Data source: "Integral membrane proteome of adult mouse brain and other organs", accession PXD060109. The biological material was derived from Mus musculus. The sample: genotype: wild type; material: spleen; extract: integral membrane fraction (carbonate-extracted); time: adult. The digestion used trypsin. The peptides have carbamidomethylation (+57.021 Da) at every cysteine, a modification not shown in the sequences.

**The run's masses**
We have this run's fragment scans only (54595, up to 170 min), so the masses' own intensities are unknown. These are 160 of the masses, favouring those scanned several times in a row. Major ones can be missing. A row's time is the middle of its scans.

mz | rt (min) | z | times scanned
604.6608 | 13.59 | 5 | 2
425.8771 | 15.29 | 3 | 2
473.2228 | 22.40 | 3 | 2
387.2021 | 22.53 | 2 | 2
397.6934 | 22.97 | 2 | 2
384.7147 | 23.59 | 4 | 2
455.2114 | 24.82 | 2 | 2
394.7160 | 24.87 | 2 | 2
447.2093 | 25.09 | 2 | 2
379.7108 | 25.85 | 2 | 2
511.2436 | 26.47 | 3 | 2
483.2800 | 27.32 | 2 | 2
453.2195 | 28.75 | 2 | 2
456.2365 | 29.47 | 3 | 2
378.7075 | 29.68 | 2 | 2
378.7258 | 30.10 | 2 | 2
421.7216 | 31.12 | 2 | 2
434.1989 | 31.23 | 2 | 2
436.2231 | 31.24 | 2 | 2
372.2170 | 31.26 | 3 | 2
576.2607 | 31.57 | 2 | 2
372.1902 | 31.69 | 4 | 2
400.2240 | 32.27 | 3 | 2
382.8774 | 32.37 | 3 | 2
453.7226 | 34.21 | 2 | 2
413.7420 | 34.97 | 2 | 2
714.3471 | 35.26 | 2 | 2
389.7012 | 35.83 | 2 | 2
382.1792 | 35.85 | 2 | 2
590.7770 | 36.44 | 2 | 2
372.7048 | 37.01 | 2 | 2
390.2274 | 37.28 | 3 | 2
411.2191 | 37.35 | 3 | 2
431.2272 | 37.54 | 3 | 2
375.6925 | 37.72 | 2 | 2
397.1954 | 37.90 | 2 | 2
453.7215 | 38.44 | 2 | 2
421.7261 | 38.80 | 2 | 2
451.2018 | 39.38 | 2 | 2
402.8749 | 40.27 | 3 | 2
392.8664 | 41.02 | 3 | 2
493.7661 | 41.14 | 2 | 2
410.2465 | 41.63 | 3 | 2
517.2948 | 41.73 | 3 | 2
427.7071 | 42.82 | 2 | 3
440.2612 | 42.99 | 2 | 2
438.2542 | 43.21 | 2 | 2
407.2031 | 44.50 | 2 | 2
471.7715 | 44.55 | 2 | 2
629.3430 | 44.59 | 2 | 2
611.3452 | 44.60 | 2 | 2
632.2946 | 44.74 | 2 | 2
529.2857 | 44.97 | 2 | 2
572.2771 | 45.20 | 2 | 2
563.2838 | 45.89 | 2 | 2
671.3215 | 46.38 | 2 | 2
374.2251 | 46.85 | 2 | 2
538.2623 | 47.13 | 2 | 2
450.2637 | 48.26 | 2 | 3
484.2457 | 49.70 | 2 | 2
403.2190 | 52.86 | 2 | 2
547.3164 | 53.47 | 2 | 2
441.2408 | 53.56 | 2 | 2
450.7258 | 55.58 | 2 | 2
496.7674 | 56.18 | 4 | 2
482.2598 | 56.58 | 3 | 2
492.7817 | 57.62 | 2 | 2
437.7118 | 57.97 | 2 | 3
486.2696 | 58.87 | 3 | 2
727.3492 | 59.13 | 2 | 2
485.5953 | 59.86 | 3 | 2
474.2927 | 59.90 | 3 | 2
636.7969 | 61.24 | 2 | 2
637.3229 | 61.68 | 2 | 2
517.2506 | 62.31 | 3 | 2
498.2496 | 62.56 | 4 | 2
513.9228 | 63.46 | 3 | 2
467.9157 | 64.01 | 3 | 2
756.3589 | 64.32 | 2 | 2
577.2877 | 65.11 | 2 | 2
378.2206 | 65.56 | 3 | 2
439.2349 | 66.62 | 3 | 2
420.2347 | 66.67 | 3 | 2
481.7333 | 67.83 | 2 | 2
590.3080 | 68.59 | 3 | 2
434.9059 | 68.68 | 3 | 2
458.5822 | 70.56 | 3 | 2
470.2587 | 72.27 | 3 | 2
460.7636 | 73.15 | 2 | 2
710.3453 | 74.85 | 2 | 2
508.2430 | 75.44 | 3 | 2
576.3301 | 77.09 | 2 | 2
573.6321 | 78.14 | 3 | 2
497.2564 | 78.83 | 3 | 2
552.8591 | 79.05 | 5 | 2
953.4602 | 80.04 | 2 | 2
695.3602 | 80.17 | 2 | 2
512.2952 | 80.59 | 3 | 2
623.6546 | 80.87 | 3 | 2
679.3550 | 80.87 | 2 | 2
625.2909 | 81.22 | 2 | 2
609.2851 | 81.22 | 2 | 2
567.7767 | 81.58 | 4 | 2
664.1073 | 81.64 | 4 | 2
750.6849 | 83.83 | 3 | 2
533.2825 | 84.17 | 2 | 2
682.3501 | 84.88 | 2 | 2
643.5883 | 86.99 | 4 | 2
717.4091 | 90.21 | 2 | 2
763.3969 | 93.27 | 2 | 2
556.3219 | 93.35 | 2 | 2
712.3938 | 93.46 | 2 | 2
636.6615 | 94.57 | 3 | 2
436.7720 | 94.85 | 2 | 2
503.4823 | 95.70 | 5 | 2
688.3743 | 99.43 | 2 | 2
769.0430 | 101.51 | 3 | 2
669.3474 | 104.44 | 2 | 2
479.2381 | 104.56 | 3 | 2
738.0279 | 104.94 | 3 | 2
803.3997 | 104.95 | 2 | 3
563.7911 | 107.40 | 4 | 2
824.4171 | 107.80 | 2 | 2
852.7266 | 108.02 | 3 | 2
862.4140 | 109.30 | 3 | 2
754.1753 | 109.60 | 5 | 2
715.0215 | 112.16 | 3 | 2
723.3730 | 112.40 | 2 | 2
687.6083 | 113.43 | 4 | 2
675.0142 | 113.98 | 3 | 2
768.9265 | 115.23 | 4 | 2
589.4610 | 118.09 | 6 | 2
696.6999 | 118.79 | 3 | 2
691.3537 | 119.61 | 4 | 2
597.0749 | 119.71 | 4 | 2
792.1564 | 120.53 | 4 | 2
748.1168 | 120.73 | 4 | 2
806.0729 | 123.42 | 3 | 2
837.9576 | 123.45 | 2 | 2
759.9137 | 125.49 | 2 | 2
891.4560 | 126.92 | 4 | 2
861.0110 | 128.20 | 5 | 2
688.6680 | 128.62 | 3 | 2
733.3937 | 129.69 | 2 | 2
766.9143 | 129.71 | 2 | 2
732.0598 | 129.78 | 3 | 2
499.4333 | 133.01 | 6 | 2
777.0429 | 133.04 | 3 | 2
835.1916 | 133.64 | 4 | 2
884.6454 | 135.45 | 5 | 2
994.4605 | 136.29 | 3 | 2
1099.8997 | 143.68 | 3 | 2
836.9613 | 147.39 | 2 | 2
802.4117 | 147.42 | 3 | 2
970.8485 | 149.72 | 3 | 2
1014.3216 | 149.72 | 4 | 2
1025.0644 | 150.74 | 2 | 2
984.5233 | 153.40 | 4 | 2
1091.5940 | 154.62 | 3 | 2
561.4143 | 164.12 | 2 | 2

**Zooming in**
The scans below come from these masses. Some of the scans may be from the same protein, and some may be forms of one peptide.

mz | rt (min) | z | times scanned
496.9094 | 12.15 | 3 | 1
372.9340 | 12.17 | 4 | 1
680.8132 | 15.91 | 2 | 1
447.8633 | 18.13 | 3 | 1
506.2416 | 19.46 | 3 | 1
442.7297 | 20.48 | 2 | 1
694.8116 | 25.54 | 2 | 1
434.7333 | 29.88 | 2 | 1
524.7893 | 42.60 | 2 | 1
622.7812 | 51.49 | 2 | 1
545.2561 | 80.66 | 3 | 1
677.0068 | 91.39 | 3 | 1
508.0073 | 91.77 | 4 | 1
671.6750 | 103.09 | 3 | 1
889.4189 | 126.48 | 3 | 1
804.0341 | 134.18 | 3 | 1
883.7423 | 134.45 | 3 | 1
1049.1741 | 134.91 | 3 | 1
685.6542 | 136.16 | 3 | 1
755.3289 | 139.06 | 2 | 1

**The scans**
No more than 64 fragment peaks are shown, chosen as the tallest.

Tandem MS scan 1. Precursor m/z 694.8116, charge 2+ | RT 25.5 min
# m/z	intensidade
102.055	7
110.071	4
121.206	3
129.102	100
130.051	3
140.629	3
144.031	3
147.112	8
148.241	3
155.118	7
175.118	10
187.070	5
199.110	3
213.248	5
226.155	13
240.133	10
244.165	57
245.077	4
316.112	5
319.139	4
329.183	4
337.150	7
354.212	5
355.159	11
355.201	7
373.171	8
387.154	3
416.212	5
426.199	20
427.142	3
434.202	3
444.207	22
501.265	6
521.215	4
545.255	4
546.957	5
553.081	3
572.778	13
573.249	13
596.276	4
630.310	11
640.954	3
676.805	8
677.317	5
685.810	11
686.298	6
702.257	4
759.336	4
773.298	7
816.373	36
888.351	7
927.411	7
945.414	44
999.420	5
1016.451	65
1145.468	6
Likeliest peptide: (+27.99)-SEKAEGEEEQPK (80%); alternatively S(+27.99)EKAEGEEEQPK (5%)
Localization is not certain.
Protein: Protein XRP2 (Rp2, Q9EPK2)
Fragment assignments under the best match:
| m/z | ion |
|---|---|
| 102.06 | immonium E |
| 129.10 | y1-H2O |
| 147.11 | y1 |
| 187.07 | int. EG |
| 226.16 | y2-H2O |
| 244.17 | y2 |
| 245.08 | b2 |
| 316.11 | int. EGE |
| 329.18 | int. EKA |
| 354.21 | y3-H2O |
| 355.16 | b3-H2O |
| 355.20 | y3-NH3 |
| 373.17 | b3 |
| 416.21 | a4 |
| 426.20 | b4-H2O |
| 444.21 | b4 |
| 501.27 | y4 |
| 545.26 | a5 |
| 572.78 | y10^2 |
| 573.25 | b5 |
| 630.31 | y5 |
| 685.81 | precursor-H2O^2 |
| 686.30 | precursor-NH3^2 |
| 816.37 | y7 |
| 888.35 | b8 |
| 927.41 | y8-H2O |
| 945.41 | y8 |
| 999.42 | y9-NH3 |
| 1016.45 | y9 |
| 1145.47 | b10 |

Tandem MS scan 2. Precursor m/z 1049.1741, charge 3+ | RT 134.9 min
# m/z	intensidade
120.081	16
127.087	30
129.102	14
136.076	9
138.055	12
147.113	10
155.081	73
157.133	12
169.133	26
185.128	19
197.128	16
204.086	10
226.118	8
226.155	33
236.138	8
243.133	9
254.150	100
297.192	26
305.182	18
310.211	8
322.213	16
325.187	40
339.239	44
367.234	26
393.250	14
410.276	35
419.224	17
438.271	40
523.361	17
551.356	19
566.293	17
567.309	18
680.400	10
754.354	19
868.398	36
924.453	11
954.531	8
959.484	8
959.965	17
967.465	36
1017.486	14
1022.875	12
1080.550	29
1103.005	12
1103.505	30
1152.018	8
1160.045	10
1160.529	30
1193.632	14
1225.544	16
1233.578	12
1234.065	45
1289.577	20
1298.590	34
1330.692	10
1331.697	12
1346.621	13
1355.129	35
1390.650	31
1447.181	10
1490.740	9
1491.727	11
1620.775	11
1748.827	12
Likeliest peptide: GPVIALEFNGDDAVQECHLIVNGMFNGTK (99%)
Protein: Protein XRP2 (Rp2, Q9EPK2)
Fragment assignments:
| m/z | ion |
|---|---|
| 120.08 | immonium F |
| 127.09 | a2 |
| 129.10 | y1-H2O |
| 147.11 | y1 |
| 155.08 | b2 |
| 157.13 | int. IA-CO |
| 169.13 | int. PV-CO |
| 185.13 | int. IA |
| 197.13 | int. PV |
| 226.16 | a3 |
| 236.14 | b3-H2O |
| 243.13 | int. LE |
| 254.15 | b3 |
| 305.18 | y3 |
| 310.21 | int. PVI |
| 339.24 | a4 |
| 367.23 | b4 |
| 410.28 | a5 |
| 419.22 | y4 |
| 438.27 | b5 |
| 523.36 | a6 |
| 551.36 | b6 |
| 566.29 | y5 |
| 680.40 | b7 |
| 754.35 | y7 |
| 868.40 | y8 |
| 967.47 | y9 |
| 1080.55 | y10 |
| 1103.01 | y20^2 |
| 1103.51 | y20^2 13C |
| 1193.63 | y11 |
| 1289.58 | y23-NH3^2 |
| 1330.69 | y12 |
| 1331.70 | y12 13C |
| 1355.13 | b25-H2O^2 |

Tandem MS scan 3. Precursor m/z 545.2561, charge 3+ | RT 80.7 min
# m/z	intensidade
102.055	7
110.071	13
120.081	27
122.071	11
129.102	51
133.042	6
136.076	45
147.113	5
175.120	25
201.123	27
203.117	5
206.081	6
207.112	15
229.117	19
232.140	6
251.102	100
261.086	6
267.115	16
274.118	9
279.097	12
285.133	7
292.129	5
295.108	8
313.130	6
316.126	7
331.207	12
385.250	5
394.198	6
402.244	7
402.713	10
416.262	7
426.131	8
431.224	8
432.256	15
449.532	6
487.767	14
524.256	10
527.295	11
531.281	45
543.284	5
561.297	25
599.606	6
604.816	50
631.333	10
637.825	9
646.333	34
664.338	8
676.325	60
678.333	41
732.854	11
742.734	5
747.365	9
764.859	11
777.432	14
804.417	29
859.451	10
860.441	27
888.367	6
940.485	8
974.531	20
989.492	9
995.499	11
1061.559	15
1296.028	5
Likeliest peptide: DYM(+15.99)FSGLKDETVGR (99%)
Protein: Protein XRP2 (Rp2, Q9EPK2)
Fragment assignments:
| m/z | ion |
|---|---|
| 102.06 | immonium E |
| 120.08 | immonium F |
| 136.08 | immonium Y |
| 175.12 | y1 |
| 201.12 | int. TV |
| 232.14 | y2 |
| 251.10 | a2 |
| 261.09 | b2-H2O |
| 267.12 | int. M(+15.99)F-CO |
| 274.12 | int. FSG-H2O |
| 279.10 | b2 |
| 292.13 | int. FSG |
| 295.11 | int. M(+15.99)F |
| 331.21 | y3 |
| 394.20 | y7-NH3^2 |
| 402.71 | y7^2 |
| 426.13 | b3 |
| 432.26 | y4 |
| 487.77 | y9^2 |
| 531.28 | y10^2 |
| 543.28 | y5-H2O |
| 561.30 | y5 |
| 604.82 | y11^2 |
| 646.33 | y12-CH4SO^2 |
| 676.33 | y6 |
| 678.33 | y12^2 |
| 804.42 | y7 |
| 974.53 | y9 |
| 1061.56 | y10 |

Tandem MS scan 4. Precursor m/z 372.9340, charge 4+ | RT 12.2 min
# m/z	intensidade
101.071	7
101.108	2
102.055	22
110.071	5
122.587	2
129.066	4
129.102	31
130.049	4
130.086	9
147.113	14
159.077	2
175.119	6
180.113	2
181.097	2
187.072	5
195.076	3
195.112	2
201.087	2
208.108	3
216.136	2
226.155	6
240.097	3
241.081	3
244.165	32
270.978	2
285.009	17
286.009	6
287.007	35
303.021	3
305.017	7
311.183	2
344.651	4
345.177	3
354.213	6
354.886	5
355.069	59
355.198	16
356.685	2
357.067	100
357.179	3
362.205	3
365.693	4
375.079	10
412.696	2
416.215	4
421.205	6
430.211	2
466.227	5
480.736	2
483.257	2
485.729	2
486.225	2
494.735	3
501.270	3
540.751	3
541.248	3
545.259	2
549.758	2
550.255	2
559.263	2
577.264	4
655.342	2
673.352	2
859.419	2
Likeliest peptide: KSEKAEGEEEQPK (99%)
Protein: Protein XRP2 (Rp2, Q9EPK2)
Fragment assignments:
| m/z | ion |
|---|---|
| 101.07 | immonium Q |
| 101.11 | a1 |
| 102.06 | immonium E |
| 122.59 | y2^2 |
| 129.10 | y1-H2O |
| 130.09 | y1-NH3 |
| 147.11 | y1 |
| 216.14 | b2 |
| 226.16 | y2-H2O |
| 244.17 | y2 |
| 345.18 | b3 |
| 354.21 | y3-H2O |
| 355.20 | y3-NH3 |
| 356.69 | b7-H2O^2 |
| 357.18 | b7-NH3^2 |
| 365.69 | b7^2 |
| 416.22 | int. SEKA |
| 421.21 | b8-H2O^2 |
| 430.21 | b8^2 |
| 483.26 | y4-H2O |
| 485.73 | b9-H2O^2 |
| 486.23 | b9-NH3^2 |
| 494.74 | b9^2 |
| 501.27 | y4 |
| 550.26 | b10-H2O^2 |
| 559.26 | b10^2 |
| 655.34 | b6-H2O |
| 673.35 | b6 |
| 859.42 | b8 |

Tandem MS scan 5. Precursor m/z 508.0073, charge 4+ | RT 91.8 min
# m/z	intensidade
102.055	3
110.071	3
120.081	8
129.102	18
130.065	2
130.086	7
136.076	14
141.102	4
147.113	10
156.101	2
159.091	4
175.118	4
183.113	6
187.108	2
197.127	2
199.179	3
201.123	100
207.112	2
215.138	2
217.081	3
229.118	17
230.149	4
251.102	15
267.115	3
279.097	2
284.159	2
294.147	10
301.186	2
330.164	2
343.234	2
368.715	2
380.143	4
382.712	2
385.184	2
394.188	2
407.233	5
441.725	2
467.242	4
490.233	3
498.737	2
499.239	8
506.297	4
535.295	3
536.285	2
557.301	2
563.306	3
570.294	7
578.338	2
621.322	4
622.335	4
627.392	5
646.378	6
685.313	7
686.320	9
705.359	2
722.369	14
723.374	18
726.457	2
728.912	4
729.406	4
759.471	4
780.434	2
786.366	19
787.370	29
Compared with scan 3, this peptide measures about 395.25 Da heavier. Recurring here: scan 3's b2. Moved by the same mass, divided by the ion's charge: that scan's y2 to 627.39 (y6 here), y3 to 726.46 (y7 here), y10^2 to 728.91 (y14^2 here).
Likeliest peptide: DYM(+15.99)FSGLKDETVGRLPGK (90%)
Protein: Protein XRP2 (Rp2, Q9EPK2)
Fragment assignments:
| m/z | ion |
|---|---|
| 102.06 | immonium E |
| 120.08 | immonium F |
| 129.10 | y1-H2O |
| 130.09 | y1-NH3 |
| 136.08 | immonium Y |
| 147.11 | y1 |
| 187.11 | y2-NH3 |
| 251.10 | a2 |
| 279.10 | b2 |
| 284.16 | y3-NH3 |
| 301.19 | y3 |
| 535.30 | y15^3 |
| 536.29 | y10^2 |
| 627.39 | y6 |
| 726.46 | y7 |
| 728.91 | y14^2 |

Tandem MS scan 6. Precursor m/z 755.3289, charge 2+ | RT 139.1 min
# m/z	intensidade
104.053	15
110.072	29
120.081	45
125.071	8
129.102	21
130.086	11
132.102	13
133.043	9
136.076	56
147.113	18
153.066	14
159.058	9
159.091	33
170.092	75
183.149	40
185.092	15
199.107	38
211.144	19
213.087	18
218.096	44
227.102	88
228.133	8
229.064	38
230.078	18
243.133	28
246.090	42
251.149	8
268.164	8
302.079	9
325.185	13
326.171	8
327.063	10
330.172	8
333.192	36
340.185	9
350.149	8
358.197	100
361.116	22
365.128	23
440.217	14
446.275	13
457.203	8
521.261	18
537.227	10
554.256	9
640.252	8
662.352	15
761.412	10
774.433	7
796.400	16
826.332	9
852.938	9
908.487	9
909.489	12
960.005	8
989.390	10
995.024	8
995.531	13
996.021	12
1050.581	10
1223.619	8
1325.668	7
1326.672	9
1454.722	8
Likeliest peptide: FGCFQWYYPEL (99%)
Protein: Protein XRP2 (Rp2, Q9EPK2)
Fragment assignments:
| m/z | ion |
|---|---|
| 120.08 | immonium F |
| 132.10 | y1 |
| 133.04 | immonium C(cam) |
| 136.08 | immonium Y |
| 159.09 | immonium W |
| 243.13 | y2-H2O |
| 340.19 | y3-H2O |
| 358.20 | y3 |
| 365.13 | b3 |
| 521.26 | y4 |
| 640.25 | b5 |
| 826.33 | b6 |
| 989.39 | b7 |

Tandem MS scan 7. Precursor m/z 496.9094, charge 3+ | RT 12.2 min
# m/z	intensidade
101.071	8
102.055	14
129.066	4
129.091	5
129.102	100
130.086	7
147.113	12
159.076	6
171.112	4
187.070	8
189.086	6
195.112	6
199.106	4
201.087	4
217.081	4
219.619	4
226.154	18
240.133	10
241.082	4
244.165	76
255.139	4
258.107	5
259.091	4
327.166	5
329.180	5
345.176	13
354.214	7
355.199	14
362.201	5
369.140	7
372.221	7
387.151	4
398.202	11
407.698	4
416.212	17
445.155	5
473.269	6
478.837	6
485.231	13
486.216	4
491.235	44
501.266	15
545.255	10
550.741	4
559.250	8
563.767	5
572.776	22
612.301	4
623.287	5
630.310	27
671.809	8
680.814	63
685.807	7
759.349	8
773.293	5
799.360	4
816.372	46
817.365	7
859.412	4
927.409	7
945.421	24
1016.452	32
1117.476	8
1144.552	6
The same neutral mass as scan 4, in a different charge state and at about the same time. Recurring here: scan 4's b3, b8, b10^2, y1, y2 and y4.
Likeliest peptide: KSEKAEGEEEQPK (99%)
Protein: Protein XRP2 (Rp2, Q9EPK2)
Fragment assignments:
| m/z | ion |
|---|---|
| 101.07 | immonium Q |
| 102.06 | immonium E |
| 129.10 | y1-H2O |
| 130.09 | y1-NH3 |
| 147.11 | y1 |
| 159.08 | int. EG-CO |
| 187.07 | int. EG |
| 189.09 | int. SE-CO |
| 199.11 | b2-NH3 |
| 201.09 | int. AE |
| 217.08 | int. SE |
| 226.15 | y2-H2O |
| 241.08 | int. EE-H2O |
| 244.17 | y2 |
| 258.11 | int. EQ |
| 259.09 | int. EE |
| 327.17 | b3-H2O |
| 329.18 | int. EKA |
| 345.18 | b3 |
| 354.21 | y3-H2O |
| 355.20 | y3-NH3 |
| 369.14 | int. EEQ-H2O |
| 372.22 | y3 |
| 387.15 | int. EEQ |
| 416.21 | int. SEKA |
| 445.16 | int. EGEE |
| 473.27 | b4 |
| 486.22 | b9-NH3^2 |
| 491.24 | precursor-NH3^3 |
| 501.27 | y4 |
| 550.74 | b10-NH3^2 |
| 559.25 | b10^2 |
| 563.77 | y10-H2O^2 |
| 572.78 | y10^2 |
| 612.30 | y5-H2O |
| 623.29 | b11^2 |
| 630.31 | y5 |
| 671.81 | b12^2 |
| 680.81 | y12^2 |
| 759.35 | y6 |
| 816.37 | y7 |
| 859.41 | b8 |
| 927.41 | y8-H2O |
| 945.42 | y8 |
| 1016.45 | y9 |
| 1144.55 | y10 |

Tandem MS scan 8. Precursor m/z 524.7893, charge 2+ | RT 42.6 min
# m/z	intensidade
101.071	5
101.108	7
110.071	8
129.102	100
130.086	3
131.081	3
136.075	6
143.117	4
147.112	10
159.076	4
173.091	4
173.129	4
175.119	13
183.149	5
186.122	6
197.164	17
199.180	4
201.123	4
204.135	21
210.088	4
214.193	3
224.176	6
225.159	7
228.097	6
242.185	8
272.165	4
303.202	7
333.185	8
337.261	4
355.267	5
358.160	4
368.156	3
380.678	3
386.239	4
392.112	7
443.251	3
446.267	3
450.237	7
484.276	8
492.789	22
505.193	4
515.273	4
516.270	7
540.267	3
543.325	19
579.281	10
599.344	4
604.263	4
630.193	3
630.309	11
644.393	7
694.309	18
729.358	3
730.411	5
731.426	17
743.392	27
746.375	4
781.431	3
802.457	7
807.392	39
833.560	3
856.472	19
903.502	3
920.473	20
Likeliest peptide: KLIDEM(+15.99)VGK (99%)
Protein: Protein XRP2 (Rp2, Q9EPK2)
Fragment assignments:
| m/z | ion |
|---|---|
| 101.11 | a1 |
| 129.10 | y1-H2O |
| 130.09 | y1-NH3 |
| 147.11 | y1 |
| 186.12 | y2-H2O |
| 204.14 | y2 |
| 214.19 | a2 |
| 224.18 | b2-H2O |
| 225.16 | b2-NH3 |
| 242.19 | b2 |
| 303.20 | y3 |
| 337.26 | b3-H2O |
| 355.27 | b3 |
| 358.16 | int. IDE |
| 386.24 | y4-CH4SO |
| 392.11 | int. DEM(+15.99) |
| 450.24 | y4 |
| 492.79 | precursor-CH4SO^2 |
| 505.19 | int. IDEM(+15.99) |
| 516.27 | precursor-NH3^2 |
| 579.28 | y5 |
| 599.34 | b5 |
| 630.31 | y6-CH4SO |
| 694.31 | y6 |
| 743.39 | y7-CH4SO |
| 746.38 | b6 |
| 807.39 | y7 |
| 856.47 | y8-CH4SO |
| 920.47 | y8 |

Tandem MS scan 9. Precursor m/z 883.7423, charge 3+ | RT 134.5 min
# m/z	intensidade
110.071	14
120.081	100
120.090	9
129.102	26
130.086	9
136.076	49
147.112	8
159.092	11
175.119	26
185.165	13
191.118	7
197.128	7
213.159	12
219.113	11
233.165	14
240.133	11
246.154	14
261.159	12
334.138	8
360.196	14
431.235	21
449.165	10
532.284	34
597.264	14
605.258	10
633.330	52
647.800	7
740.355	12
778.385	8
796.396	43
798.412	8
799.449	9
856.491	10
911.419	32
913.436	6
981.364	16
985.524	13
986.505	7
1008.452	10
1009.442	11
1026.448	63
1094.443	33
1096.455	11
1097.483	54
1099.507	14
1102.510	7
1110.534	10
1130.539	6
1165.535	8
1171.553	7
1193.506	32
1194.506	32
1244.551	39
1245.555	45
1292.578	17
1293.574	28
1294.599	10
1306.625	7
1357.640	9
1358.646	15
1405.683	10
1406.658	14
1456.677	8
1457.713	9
Likeliest peptide: (-17.03)-QKYSDESCLVVLFADDYTTANAR (99%)
Protein: Protein XRP2 (Rp2, Q9EPK2)
Fragment assignments:
| m/z | ion |
|---|---|
| 120.08 | immonium F |
| 136.08 | immonium Y |
| 175.12 | y1 |
| 185.17 | int. LV-CO |
| 191.12 | int. FA-CO |
| 213.16 | int. LV |
| 219.11 | int. FA |
| 233.17 | int. LF-CO |
| 240.13 | b2 |
| 246.15 | y2 |
| 261.16 | int. LF |
| 334.14 | int. FAD |
| 360.20 | y3 |
| 431.24 | y4 |
| 449.17 | int. FADD |
| 532.28 | y5 |
| 597.26 | b10^2 |
| 605.26 | b5 |
| 633.33 | y6 |
| 778.39 | y14^2 |
| 796.40 | y7 |
| 911.42 | y8 |
| 981.36 | b8 |
| 1008.45 | y9-H2O |
| 1026.45 | y9 |
| 1094.44 | b9 |
| 1097.48 | y10 |
| 1193.51 | b10 |
| 1194.51 | b10 13C |
| 1244.55 | y11 |
| 1245.56 | y11 13C |
| 1292.58 | b11 |
| 1357.64 | y12 |
| 1358.65 | y12 13C |
| 1405.68 | b12 |

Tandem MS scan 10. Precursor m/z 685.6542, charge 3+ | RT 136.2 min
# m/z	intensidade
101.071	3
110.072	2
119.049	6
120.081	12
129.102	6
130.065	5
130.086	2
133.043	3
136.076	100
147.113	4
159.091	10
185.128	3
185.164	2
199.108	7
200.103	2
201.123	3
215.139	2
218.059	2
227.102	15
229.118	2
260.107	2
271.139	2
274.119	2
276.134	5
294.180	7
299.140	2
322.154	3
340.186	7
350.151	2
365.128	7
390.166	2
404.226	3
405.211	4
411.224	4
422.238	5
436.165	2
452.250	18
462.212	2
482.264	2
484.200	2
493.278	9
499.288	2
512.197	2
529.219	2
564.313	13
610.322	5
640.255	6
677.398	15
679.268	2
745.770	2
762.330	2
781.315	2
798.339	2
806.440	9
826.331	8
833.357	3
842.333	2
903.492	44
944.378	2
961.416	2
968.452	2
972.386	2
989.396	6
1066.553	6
Against scan 6, this peptide measures about 545.30 Da heavier. Shared peaks include that scan's b3, b5, b6 and b7. Shifted by that mass: that scan's y1 to 677.40 (y6 here), y3 to 903.49 (y8 here), y4 to 1066.55 (y9 here).
Likeliest peptide: FGCFQWYYPELAAQFK (99%)
Protein: Protein XRP2 (Rp2, Q9EPK2)
Fragment assignments:
| m/z | ion |
|---|---|
| 101.07 | immonium Q |
| 120.08 | immonium F |
| 129.10 | y1-H2O |
| 130.09 | y1-NH3 |
| 133.04 | immonium C(cam) |
| 136.08 | immonium Y |
| 147.11 | y1 |
| 159.09 | immonium W |
| 185.13 | int. LA |
| 199.11 | int. PE-CO |
| 200.10 | int. AQ |
| 218.06 | int. GC |
| 227.10 | int. PE |
| 271.14 | int. AAQ |
| 276.13 | int. FQ |
| 294.18 | y2 |
| 322.15 | int. WY-CO |
| 340.19 | int. PEL |
| 350.15 | int. WY |
| 365.13 | b3 |
| 390.17 | int. YPE |
| 404.23 | y3-H2O |
| 405.21 | y3-NH3 |
| 411.22 | int. PELA |
| 422.24 | y3 |
| 436.17 | int. CFQ |
| 452.25 | y8^2 |
| 462.21 | int. FQW |
| 482.26 | int. PELAA |
| 484.20 | a4 |
| 493.28 | y4 |
| 512.20 | b4 |
| 564.31 | y5 |
| 610.32 | int. PELAAQ |
| 640.26 | b5 |
| 677.40 | y6 |
| 798.34 | a6 |
| 806.44 | y7 |
| 826.33 | b6 |
| 903.49 | y8 |
| 989.40 | b7 |
| 1066.55 | y9 |

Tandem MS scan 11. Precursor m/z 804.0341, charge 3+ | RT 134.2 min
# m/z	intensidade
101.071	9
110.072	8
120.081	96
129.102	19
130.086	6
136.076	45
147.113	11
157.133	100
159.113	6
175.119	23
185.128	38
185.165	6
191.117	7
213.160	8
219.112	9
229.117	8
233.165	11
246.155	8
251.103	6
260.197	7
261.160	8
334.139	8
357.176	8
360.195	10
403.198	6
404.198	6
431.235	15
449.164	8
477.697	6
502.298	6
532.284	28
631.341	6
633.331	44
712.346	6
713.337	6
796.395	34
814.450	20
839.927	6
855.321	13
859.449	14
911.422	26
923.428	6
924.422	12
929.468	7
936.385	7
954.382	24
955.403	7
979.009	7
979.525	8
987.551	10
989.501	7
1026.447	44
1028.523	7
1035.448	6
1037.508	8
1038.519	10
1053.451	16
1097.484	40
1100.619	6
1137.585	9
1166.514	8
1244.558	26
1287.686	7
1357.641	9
Compared with scan 9, the neutral mass is about 239.12 Da lighter. Recurring here: that scan's y5, y6, y7, y8, y9, y10, y11 and y12. Shifted by that mass: scan 9's b9 to 855.32 (b7 here), b10 to 954.38 (b8 here), b11 to 1053.45 (b9 here).
Likeliest peptide: YSDESCLVVLFADDYTTANAR (99%)
Protein: Protein XRP2 (Rp2, Q9EPK2)
Fragment assignments:
| m/z | ion |
|---|---|
| 120.08 | immonium F |
| 136.08 | immonium Y |
| 175.12 | y1 |
| 185.17 | int. LV-CO |
| 191.12 | int. FA-CO |
| 213.16 | int. LV |
| 219.11 | int. FA |
| 233.17 | int. LF-CO |
| 246.16 | y2 |
| 251.10 | b2 |
| 261.16 | int. LF |
| 334.14 | int. FAD |
| 360.20 | y3 |
| 431.24 | y4 |
| 449.16 | int. FADD |
| 532.28 | y5 |
| 633.33 | y6 |
| 796.40 | y7 |
| 855.32 | b7 |
| 911.42 | y8 |
| 936.39 | b8-H2O |
| 954.38 | b8 |
| 1026.45 | y9 |
| 1035.45 | b9-H2O |
| 1053.45 | b9 |
| 1097.48 | y10 |
| 1244.56 | y11 |
| 1357.64 | y12 |
Probably co-isolated: AIASM(+15.99)PSHEYVFSVENFDALKDIENQLK (4+, m/z 803.65): y1 147.11, b2 185.13, y2 260.20, y4 502.30, y5 631.34, y7 859.45, y8 987.55

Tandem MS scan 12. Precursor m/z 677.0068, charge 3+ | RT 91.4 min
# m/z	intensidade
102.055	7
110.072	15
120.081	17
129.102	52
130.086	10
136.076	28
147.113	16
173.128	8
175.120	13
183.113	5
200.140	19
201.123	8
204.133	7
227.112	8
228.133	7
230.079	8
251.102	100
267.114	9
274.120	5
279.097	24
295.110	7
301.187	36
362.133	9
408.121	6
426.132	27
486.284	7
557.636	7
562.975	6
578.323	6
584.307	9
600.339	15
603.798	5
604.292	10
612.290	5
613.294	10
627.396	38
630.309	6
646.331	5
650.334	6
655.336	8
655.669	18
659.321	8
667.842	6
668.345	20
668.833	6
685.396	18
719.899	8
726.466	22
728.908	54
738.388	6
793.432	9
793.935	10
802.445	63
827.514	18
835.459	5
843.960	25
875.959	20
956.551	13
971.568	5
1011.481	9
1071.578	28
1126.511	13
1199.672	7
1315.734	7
Same neutral mass as scan 5, at another charge and at about the same time. Recurring here: scan 5's b2, y1, y3, y6, y7 and y14^2.
Likeliest peptide: DYM(+15.99)FSGLKDETVGRLPGK (99%)
Protein: Protein XRP2 (Rp2, Q9EPK2)
Fragment assignments:
| m/z | ion |
|---|---|
| 102.06 | immonium E |
| 120.08 | immonium F |
| 129.10 | y1-H2O |
| 130.09 | y1-NH3 |
| 136.08 | immonium Y |
| 147.11 | y1 |
| 173.13 | int. TV-CO |
| 183.11 | int. TV-H2O |
| 201.12 | int. TV |
| 204.13 | y2 |
| 251.10 | a2 |
| 267.11 | int. M(+15.99)F-CO |
| 279.10 | b2 |
| 295.11 | int. M(+15.99)F |
| 301.19 | y3 |
| 362.13 | b3-CH4SO |
| 408.12 | b3-H2O |
| 426.13 | b3 |
| 584.31 | y16^3 |
| 600.34 | y11^2 |
| 627.40 | y6 |
| 655.67 | precursor-CH4SO^3 |
| 685.40 | y13^2 |
| 719.90 | y14-H2O^2 |
| 726.47 | y7 |
| 728.91 | y14^2 |
| 793.43 | y15-H2O^2 |
| 793.94 | y15-NH3^2 |
| 802.45 | y15^2 |
| 827.51 | y8 |
| 843.96 | y16-CH4SO^2 |
| 875.96 | y16^2 |
| 956.55 | y9 |
| 1071.58 | y10 |
| 1199.67 | y11 |

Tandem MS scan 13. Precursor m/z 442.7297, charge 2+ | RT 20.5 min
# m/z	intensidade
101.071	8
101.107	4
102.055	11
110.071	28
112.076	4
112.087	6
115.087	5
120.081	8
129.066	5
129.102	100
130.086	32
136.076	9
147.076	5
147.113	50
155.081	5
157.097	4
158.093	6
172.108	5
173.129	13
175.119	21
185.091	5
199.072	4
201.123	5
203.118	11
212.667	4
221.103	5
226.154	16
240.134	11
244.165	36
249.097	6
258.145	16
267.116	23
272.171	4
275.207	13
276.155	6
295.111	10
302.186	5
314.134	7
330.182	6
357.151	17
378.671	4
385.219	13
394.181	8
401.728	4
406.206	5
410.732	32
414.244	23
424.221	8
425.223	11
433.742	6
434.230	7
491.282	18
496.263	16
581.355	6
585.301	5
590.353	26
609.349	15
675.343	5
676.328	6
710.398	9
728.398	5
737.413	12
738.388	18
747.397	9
Likeliest peptide: M(+15.99)FVSEKK (98%)
Protein: Protein XRP2 (Rp2, Q9EPK2)
Fragment assignments:
| m/z | ion |
|---|---|
| 101.11 | immonium K |
| 102.06 | immonium E |
| 120.08 | immonium F |
| 129.10 | y1-H2O |
| 130.09 | y1-NH3 |
| 147.11 | y1 |
| 267.12 | a2 |
| 275.21 | y2 |
| 295.11 | b2 |
| 330.18 | b3-CH4SO |
| 394.18 | b3 |
| 410.73 | precursor-CH4SO^2 |
| 491.28 | y4 |
| 590.35 | y5 |
| 737.41 | y6 |

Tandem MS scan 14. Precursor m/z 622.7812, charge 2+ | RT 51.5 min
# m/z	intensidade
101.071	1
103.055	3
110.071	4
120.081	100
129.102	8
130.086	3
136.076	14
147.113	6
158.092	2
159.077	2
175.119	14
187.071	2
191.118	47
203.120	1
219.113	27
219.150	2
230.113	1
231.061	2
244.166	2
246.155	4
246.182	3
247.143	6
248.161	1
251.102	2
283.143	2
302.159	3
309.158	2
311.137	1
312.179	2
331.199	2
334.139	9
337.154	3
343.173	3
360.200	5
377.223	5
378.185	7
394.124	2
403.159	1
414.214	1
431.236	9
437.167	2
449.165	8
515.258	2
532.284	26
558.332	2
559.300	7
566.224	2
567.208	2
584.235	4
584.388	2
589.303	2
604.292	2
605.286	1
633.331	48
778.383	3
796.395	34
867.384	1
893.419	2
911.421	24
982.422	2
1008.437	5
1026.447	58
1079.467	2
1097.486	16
Compared with scan 11, this peptide measures about 1165.53 Da lighter. Shared peaks include that scan's y3, y4, y5, y6, y7, y8, y9 and y10.
Likeliest peptide: FADDYTTANAR (99%)
Protein: Protein XRP2 (Rp2, Q9EPK2)
Fragment assignments:
| m/z | ion |
|---|---|
| 120.08 | immonium F |
| 136.08 | immonium Y |
| 158.09 | y1-NH3 |
| 159.08 | int. AD-CO |
| 175.12 | y1 |
| 187.07 | int. AD |
| 191.12 | a2 |
| 219.11 | b2 |
| 231.06 | int. DD |
| 246.16 | y2 |
| 334.14 | b3 |
| 343.17 | y3-NH3 |
| 360.20 | y3 |
| 394.12 | int. DDY |
| 414.21 | y4-NH3 |
| 431.24 | y4 |
| 449.17 | b4 |
| 515.26 | y5-NH3 |
| 532.28 | y5 |
| 633.33 | y6 |
| 778.38 | y7-H2O |
| 796.40 | y7 |
| 893.42 | y8-H2O |
| 911.42 | y8 |
| 1008.44 | y9-H2O |
| 1026.45 | y9 |
| 1079.47 | y10-H2O |
| 1097.49 | y10 |

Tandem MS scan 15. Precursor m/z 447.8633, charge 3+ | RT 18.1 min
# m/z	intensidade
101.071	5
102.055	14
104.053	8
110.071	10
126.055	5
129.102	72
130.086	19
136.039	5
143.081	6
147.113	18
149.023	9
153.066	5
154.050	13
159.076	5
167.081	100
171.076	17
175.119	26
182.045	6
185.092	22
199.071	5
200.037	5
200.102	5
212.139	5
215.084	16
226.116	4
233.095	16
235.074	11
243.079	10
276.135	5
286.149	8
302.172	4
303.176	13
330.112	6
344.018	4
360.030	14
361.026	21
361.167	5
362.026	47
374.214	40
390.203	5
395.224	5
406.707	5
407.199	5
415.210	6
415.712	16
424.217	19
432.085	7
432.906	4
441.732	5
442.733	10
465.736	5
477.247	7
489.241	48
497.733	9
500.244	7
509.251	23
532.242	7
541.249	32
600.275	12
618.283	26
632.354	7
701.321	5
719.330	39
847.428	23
Likeliest peptide: EMSM(+15.99)KTEDAQR (99%)
Protein: Protein XRP2 (Rp2, Q9EPK2)
Fragment assignments:
| m/z | ion |
|---|---|
| 101.07 | immonium Q |
| 102.06 | a1 |
| 104.05 | immonium M |
| 175.12 | y1 |
| 200.10 | int. AQ |
| 233.10 | a2 |
| 235.07 | int. SM(+15.99) |
| 243.08 | b2-H2O |
| 276.14 | int. M(+15.99)K |
| 286.15 | y2-NH3 |
| 303.18 | y2 |
| 330.11 | b3-H2O |
| 361.17 | y9^3 |
| 374.21 | y3 |
| 415.21 | y7-H2O^2 |
| 424.22 | y7^2 |
| 465.74 | y8-CH4SO^2 |
| 489.24 | y4 |
| 497.73 | y8^2 |
| 509.25 | y9-CH4SO^2 |
| 532.24 | y9-H2O^2 |
| 541.25 | y9^2 |
| 600.28 | y5-H2O |
| 618.28 | y5 |
| 701.32 | y6-H2O |
| 719.33 | y6 |
| 847.43 | y7 |

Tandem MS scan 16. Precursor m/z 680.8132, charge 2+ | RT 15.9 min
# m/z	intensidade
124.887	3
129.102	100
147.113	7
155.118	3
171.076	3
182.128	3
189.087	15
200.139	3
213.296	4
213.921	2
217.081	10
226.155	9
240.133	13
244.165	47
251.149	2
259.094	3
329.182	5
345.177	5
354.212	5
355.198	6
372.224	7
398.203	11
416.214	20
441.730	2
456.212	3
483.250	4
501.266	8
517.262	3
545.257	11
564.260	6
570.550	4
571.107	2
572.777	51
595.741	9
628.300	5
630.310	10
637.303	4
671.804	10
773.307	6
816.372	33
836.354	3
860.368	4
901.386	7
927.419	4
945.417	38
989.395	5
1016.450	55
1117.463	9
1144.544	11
Relative to scan 7, this peptide measures about 128.09 Da lighter. Shared peaks include scan 7's y3, y4, y5, y7, y8, y9, y10 and y10^2. Moved by the same mass: scan 7's b3 to 217.08 (b2 here), b4 to 345.18 (b3 here).
Likeliest peptide: SEKAEGEEEQPK (99%)
Protein: Protein XRP2 (Rp2, Q9EPK2)
Fragment assignments:
| m/z | ion |
|---|---|
| 129.10 | y1-H2O |
| 147.11 | y1 |
| 189.09 | a2 |
| 200.14 | int. KA |
| 217.08 | b2 |
| 226.16 | y2-H2O |
| 244.17 | y2 |
| 259.09 | int. EE |
| 329.18 | int. EKA |
| 345.18 | b3 |
| 354.21 | y3-H2O |
| 355.20 | y3-NH3 |
| 372.22 | y3 |
| 398.20 | b4-H2O |
| 416.21 | b4 |
| 501.27 | y4 |
| 517.26 | a5 |
| 545.26 | b5 |
| 564.26 | y10-NH3^2 |
| 572.78 | y10^2 |
| 630.31 | y5 |
| 637.30 | y11^2 |
| 671.80 | precursor-H2O^2 |
| 816.37 | y7 |
| 860.37 | b8 |
| 945.42 | y8 |
| 1016.45 | y9 |
| 1117.46 | b10 |
| 1144.54 | y10 |

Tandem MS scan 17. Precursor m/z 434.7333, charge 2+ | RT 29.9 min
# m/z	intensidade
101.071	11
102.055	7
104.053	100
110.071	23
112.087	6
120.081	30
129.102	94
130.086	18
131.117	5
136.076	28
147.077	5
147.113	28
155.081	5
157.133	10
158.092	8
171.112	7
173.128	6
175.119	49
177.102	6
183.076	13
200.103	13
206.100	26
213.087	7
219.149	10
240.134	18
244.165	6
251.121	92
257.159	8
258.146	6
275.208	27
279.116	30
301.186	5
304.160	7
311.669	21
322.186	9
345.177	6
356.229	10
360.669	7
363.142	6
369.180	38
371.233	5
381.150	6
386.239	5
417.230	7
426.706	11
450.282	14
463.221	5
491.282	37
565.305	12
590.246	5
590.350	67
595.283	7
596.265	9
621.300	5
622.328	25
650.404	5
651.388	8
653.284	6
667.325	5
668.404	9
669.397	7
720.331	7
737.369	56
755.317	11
Compared with scan 13, this peptide measures about 15.99 Da lighter. Recurring here: scan 13's y1, y2, y4 and y5. Moved by the same mass: scan 13's b2 to 279.12.
Likeliest peptide: MFVSEKK (85%); alternatively other (15%)
Protein: Protein XRP2 (Rp2, Q9EPK2)
Fragment assignments:
| m/z | ion |
|---|---|
| 102.06 | immonium E |
| 104.05 | immonium M |
| 120.08 | immonium F |
| 129.10 | y1-H2O |
| 130.09 | y1-NH3 |
| 147.11 | y1 |
| 251.12 | a2 |
| 275.21 | y2 |
| 279.12 | b2 |
| 345.18 | int. SEK |
| 386.24 | y3-H2O |
| 463.22 | int. FVSE |
| 491.28 | y4 |
| 590.35 | y5 |

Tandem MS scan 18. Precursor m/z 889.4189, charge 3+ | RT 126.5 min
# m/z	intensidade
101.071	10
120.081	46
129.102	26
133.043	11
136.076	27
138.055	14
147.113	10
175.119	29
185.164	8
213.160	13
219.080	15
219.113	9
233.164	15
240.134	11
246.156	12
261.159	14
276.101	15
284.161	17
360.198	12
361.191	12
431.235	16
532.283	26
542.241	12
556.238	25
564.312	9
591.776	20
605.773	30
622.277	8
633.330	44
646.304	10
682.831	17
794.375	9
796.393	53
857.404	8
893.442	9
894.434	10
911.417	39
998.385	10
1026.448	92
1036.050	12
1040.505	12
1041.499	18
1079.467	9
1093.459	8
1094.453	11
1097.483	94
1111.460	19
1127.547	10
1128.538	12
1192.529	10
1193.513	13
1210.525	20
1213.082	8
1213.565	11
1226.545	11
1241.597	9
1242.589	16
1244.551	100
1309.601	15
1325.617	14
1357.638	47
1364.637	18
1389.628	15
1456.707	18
Relative to scan 9, this peptide measures about 17.03 Da heavier. Recurring here: that scan's y5, y6, y7, y8, y9, y10, y11 and y12. Shifted by that mass, divided by the ion's charge: that scan's b5 to 622.28, b8 to 998.39, b9 to 1111.46, b10^2 to 605.77, b11 to 1309.60.
Likeliest peptide: QKYSDESCLVVLFADDYTTANAR (99%)
Protein: Protein XRP2 (Rp2, Q9EPK2)
Fragment assignments:
| m/z | ion |
|---|---|
| 101.07 | a1 |
| 120.08 | b2-H2O^2 |
| 133.04 | immonium C(cam) |
| 136.08 | immonium Y |
| 175.12 | y1 |
| 185.16 | int. LV-CO |
| 213.16 | int. LV |
| 219.11 | int. FA |
| 233.16 | int. LF-CO |
| 240.13 | b2-NH3 |
| 246.16 | y2 |
| 261.16 | int. LF |
| 360.20 | y3 |
| 431.24 | y4 |
| 532.28 | y5 |
| 556.24 | b9^2 |
| 605.77 | b10^2 |
| 622.28 | b5 |
| 633.33 | y6 |
| 646.30 | b11-H2O^2 |
| 796.39 | y7 |
| 911.42 | y8 |
| 998.39 | b8 |
| 1026.45 | y9 |
| 1079.47 | y10-H2O |
| 1093.46 | b9-H2O |
| 1094.45 | b9-NH3 |
| 1097.48 | y10 |
| 1111.46 | b9 |
| 1192.53 | b10-H2O |
| 1193.51 | b10-NH3 |
| 1226.55 | y11-H2O |
| 1244.55 | y11 |
| 1309.60 | b11 |
| 1357.64 | y12 |
| 1456.71 | y13 |

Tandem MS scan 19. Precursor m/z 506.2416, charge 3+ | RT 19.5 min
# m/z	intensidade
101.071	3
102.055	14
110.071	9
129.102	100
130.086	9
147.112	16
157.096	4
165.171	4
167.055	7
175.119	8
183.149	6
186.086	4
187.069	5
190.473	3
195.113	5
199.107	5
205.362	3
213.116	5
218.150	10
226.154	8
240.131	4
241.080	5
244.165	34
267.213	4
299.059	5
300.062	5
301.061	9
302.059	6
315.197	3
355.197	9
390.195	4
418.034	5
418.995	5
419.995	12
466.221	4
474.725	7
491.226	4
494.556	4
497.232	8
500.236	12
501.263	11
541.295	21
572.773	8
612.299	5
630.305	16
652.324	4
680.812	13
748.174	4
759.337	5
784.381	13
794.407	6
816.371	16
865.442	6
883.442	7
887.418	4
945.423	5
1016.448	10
Compared with scan 7, the neutral mass is about 28.00 Da heavier. The peaks in common include scan 7's y1, y2, y5, y7, y10^2 and y12^2. Moved by the same mass: that scan's b4 to 501.26.
Likeliest peptide: (+27.99)-KSEKAEGEEEQPK (65%); alternatively K(+27.99)SEKAEGEEEQPK (20%)
Localization is not certain.
Protein: Protein XRP2 (Rp2, Q9EPK2)
Fragment assignments under the best match:
| m/z | ion |
|---|---|
| 101.07 | immonium Q |
| 102.06 | immonium E |
| 129.10 | a1 |
| 130.09 | y1-NH3 |
| 147.11 | y1 |
| 157.10 | b1 |
| 187.07 | int. EG |
| 226.15 | y2-H2O |
| 244.17 | y2 |
| 355.20 | y3-NH3 |
| 500.24 | precursor-H2O^3 |
| 501.26 | b4 |
| 572.77 | y10^2 |
| 612.30 | y5-H2O |
| 630.31 | y5 |
| 680.81 | y12^2 |
| 816.37 | y7 |
| 1016.45 | b9 |

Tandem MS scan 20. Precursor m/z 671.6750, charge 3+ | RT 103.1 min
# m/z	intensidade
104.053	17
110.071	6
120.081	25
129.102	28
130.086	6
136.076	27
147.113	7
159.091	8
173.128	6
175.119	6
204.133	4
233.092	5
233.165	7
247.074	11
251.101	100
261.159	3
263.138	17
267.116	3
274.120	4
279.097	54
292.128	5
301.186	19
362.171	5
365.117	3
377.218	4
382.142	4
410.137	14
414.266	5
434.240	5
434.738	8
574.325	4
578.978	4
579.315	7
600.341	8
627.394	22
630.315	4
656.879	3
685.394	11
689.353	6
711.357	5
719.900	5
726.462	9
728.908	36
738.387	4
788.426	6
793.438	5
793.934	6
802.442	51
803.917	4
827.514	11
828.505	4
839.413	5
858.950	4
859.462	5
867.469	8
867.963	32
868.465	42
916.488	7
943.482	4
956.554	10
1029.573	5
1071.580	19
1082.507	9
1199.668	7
Against scan 12, the neutral mass is about 16.00 Da lighter. Recurring here: scan 12's y8, y9, y10, y11, y11^2, y13^2, y14^2 and y15^2. Moved by the same mass, divided by the ion's charge: scan 12's b3 to 410.14, y16^2 to 867.96, y16^3 to 578.98.
Likeliest peptide: DYMFSGLKDETVGRLPGK (99%)
Protein: Protein XRP2 (Rp2, Q9EPK2)
Fragment assignments:
| m/z | ion |
|---|---|
| 104.05 | immonium M |
| 120.08 | immonium F |
| 129.10 | y1-H2O |
| 130.09 | y1-NH3 |
| 136.08 | immonium Y |
| 147.11 | y1 |
| 204.13 | y2 |
| 251.10 | a2 |
| 274.12 | int. FSG-H2O |
| 279.10 | b2 |
| 292.13 | int. FSG |
| 301.19 | y3 |
| 382.14 | a3 |
| 410.14 | b3 |
| 414.27 | y4 |
| 578.98 | y16^3 |
| 579.32 | y16^3 13C |
| 600.34 | y11^2 |
| 627.39 | y6 |
| 656.88 | y12^2 |
| 685.39 | y13^2 |
| 719.90 | y14-H2O^2 |
| 726.46 | y7 |
| 728.91 | y14^2 |
| 793.44 | y15-H2O^2 |
| 793.93 | y15-NH3^2 |
| 802.44 | y15^2 |
| 827.51 | y8 |
| 858.95 | y16-H2O^2 |
| 867.96 | y16^2 |
| 868.47 | y16^2 13C |
| 956.55 | y9 |
| 1071.58 | y10 |
| 1199.67 | y11 |

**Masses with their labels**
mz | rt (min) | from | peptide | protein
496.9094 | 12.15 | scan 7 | KSEKAEGEEEQPK | Rp2
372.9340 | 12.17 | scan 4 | KSEKAEGEEEQPK | Rp2
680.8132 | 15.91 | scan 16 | SEKAEGEEEQPK | Rp2
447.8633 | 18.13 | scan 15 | EMSM(+15.99)KTEDAQR | Rp2
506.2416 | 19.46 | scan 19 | (+27.99)-KSEKAEGEEEQPK (site uncertain) | Rp2
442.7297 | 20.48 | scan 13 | M(+15.99)FVSEKK | Rp2
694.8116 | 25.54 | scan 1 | (+27.99)-SEKAEGEEEQPK (site uncertain) | Rp2
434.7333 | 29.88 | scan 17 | MFVSEKK | Rp2
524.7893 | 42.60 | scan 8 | KLIDEM(+15.99)VGK | Rp2
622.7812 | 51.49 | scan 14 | FADDYTTANAR | Rp2
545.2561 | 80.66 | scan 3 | DYM(+15.99)FSGLKDETVGR | Rp2
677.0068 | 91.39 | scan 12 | DYM(+15.99)FSGLKDETVGRLPGK | Rp2
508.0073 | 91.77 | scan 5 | DYM(+15.99)FSGLKDETVGRLPGK | Rp2
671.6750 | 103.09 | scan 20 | DYMFSGLKDETVGRLPGK | Rp2
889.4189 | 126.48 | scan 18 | QKYSDESCLVVLFADDYTTANAR | Rp2
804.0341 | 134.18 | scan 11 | YSDESCLVVLFADDYTTANAR | Rp2
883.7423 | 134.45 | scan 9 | (-17.03)-QKYSDESCLVVLFADDYTTANAR | Rp2
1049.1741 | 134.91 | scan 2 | GPVIALEFNGDDAVQECHLIVNGMFNGTK | Rp2
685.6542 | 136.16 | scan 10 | FGCFQWYYPELAAQFK | Rp2
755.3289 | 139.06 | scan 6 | FGCFQWYYPEL | Rp2

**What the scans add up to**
- Scans 1, 2, 3, 4, 5, 6, 7, 8, 9, 10, 11, 12, 13, 14, 15, 16, 17, 18, 19 and 20: 13 peptides of Protein XRP2 (Rp2, Q9EPK2). These scans cover residues 10-22, 36-53, 142-157, 226-257, 266-276 and 292-327 of its 347 residues.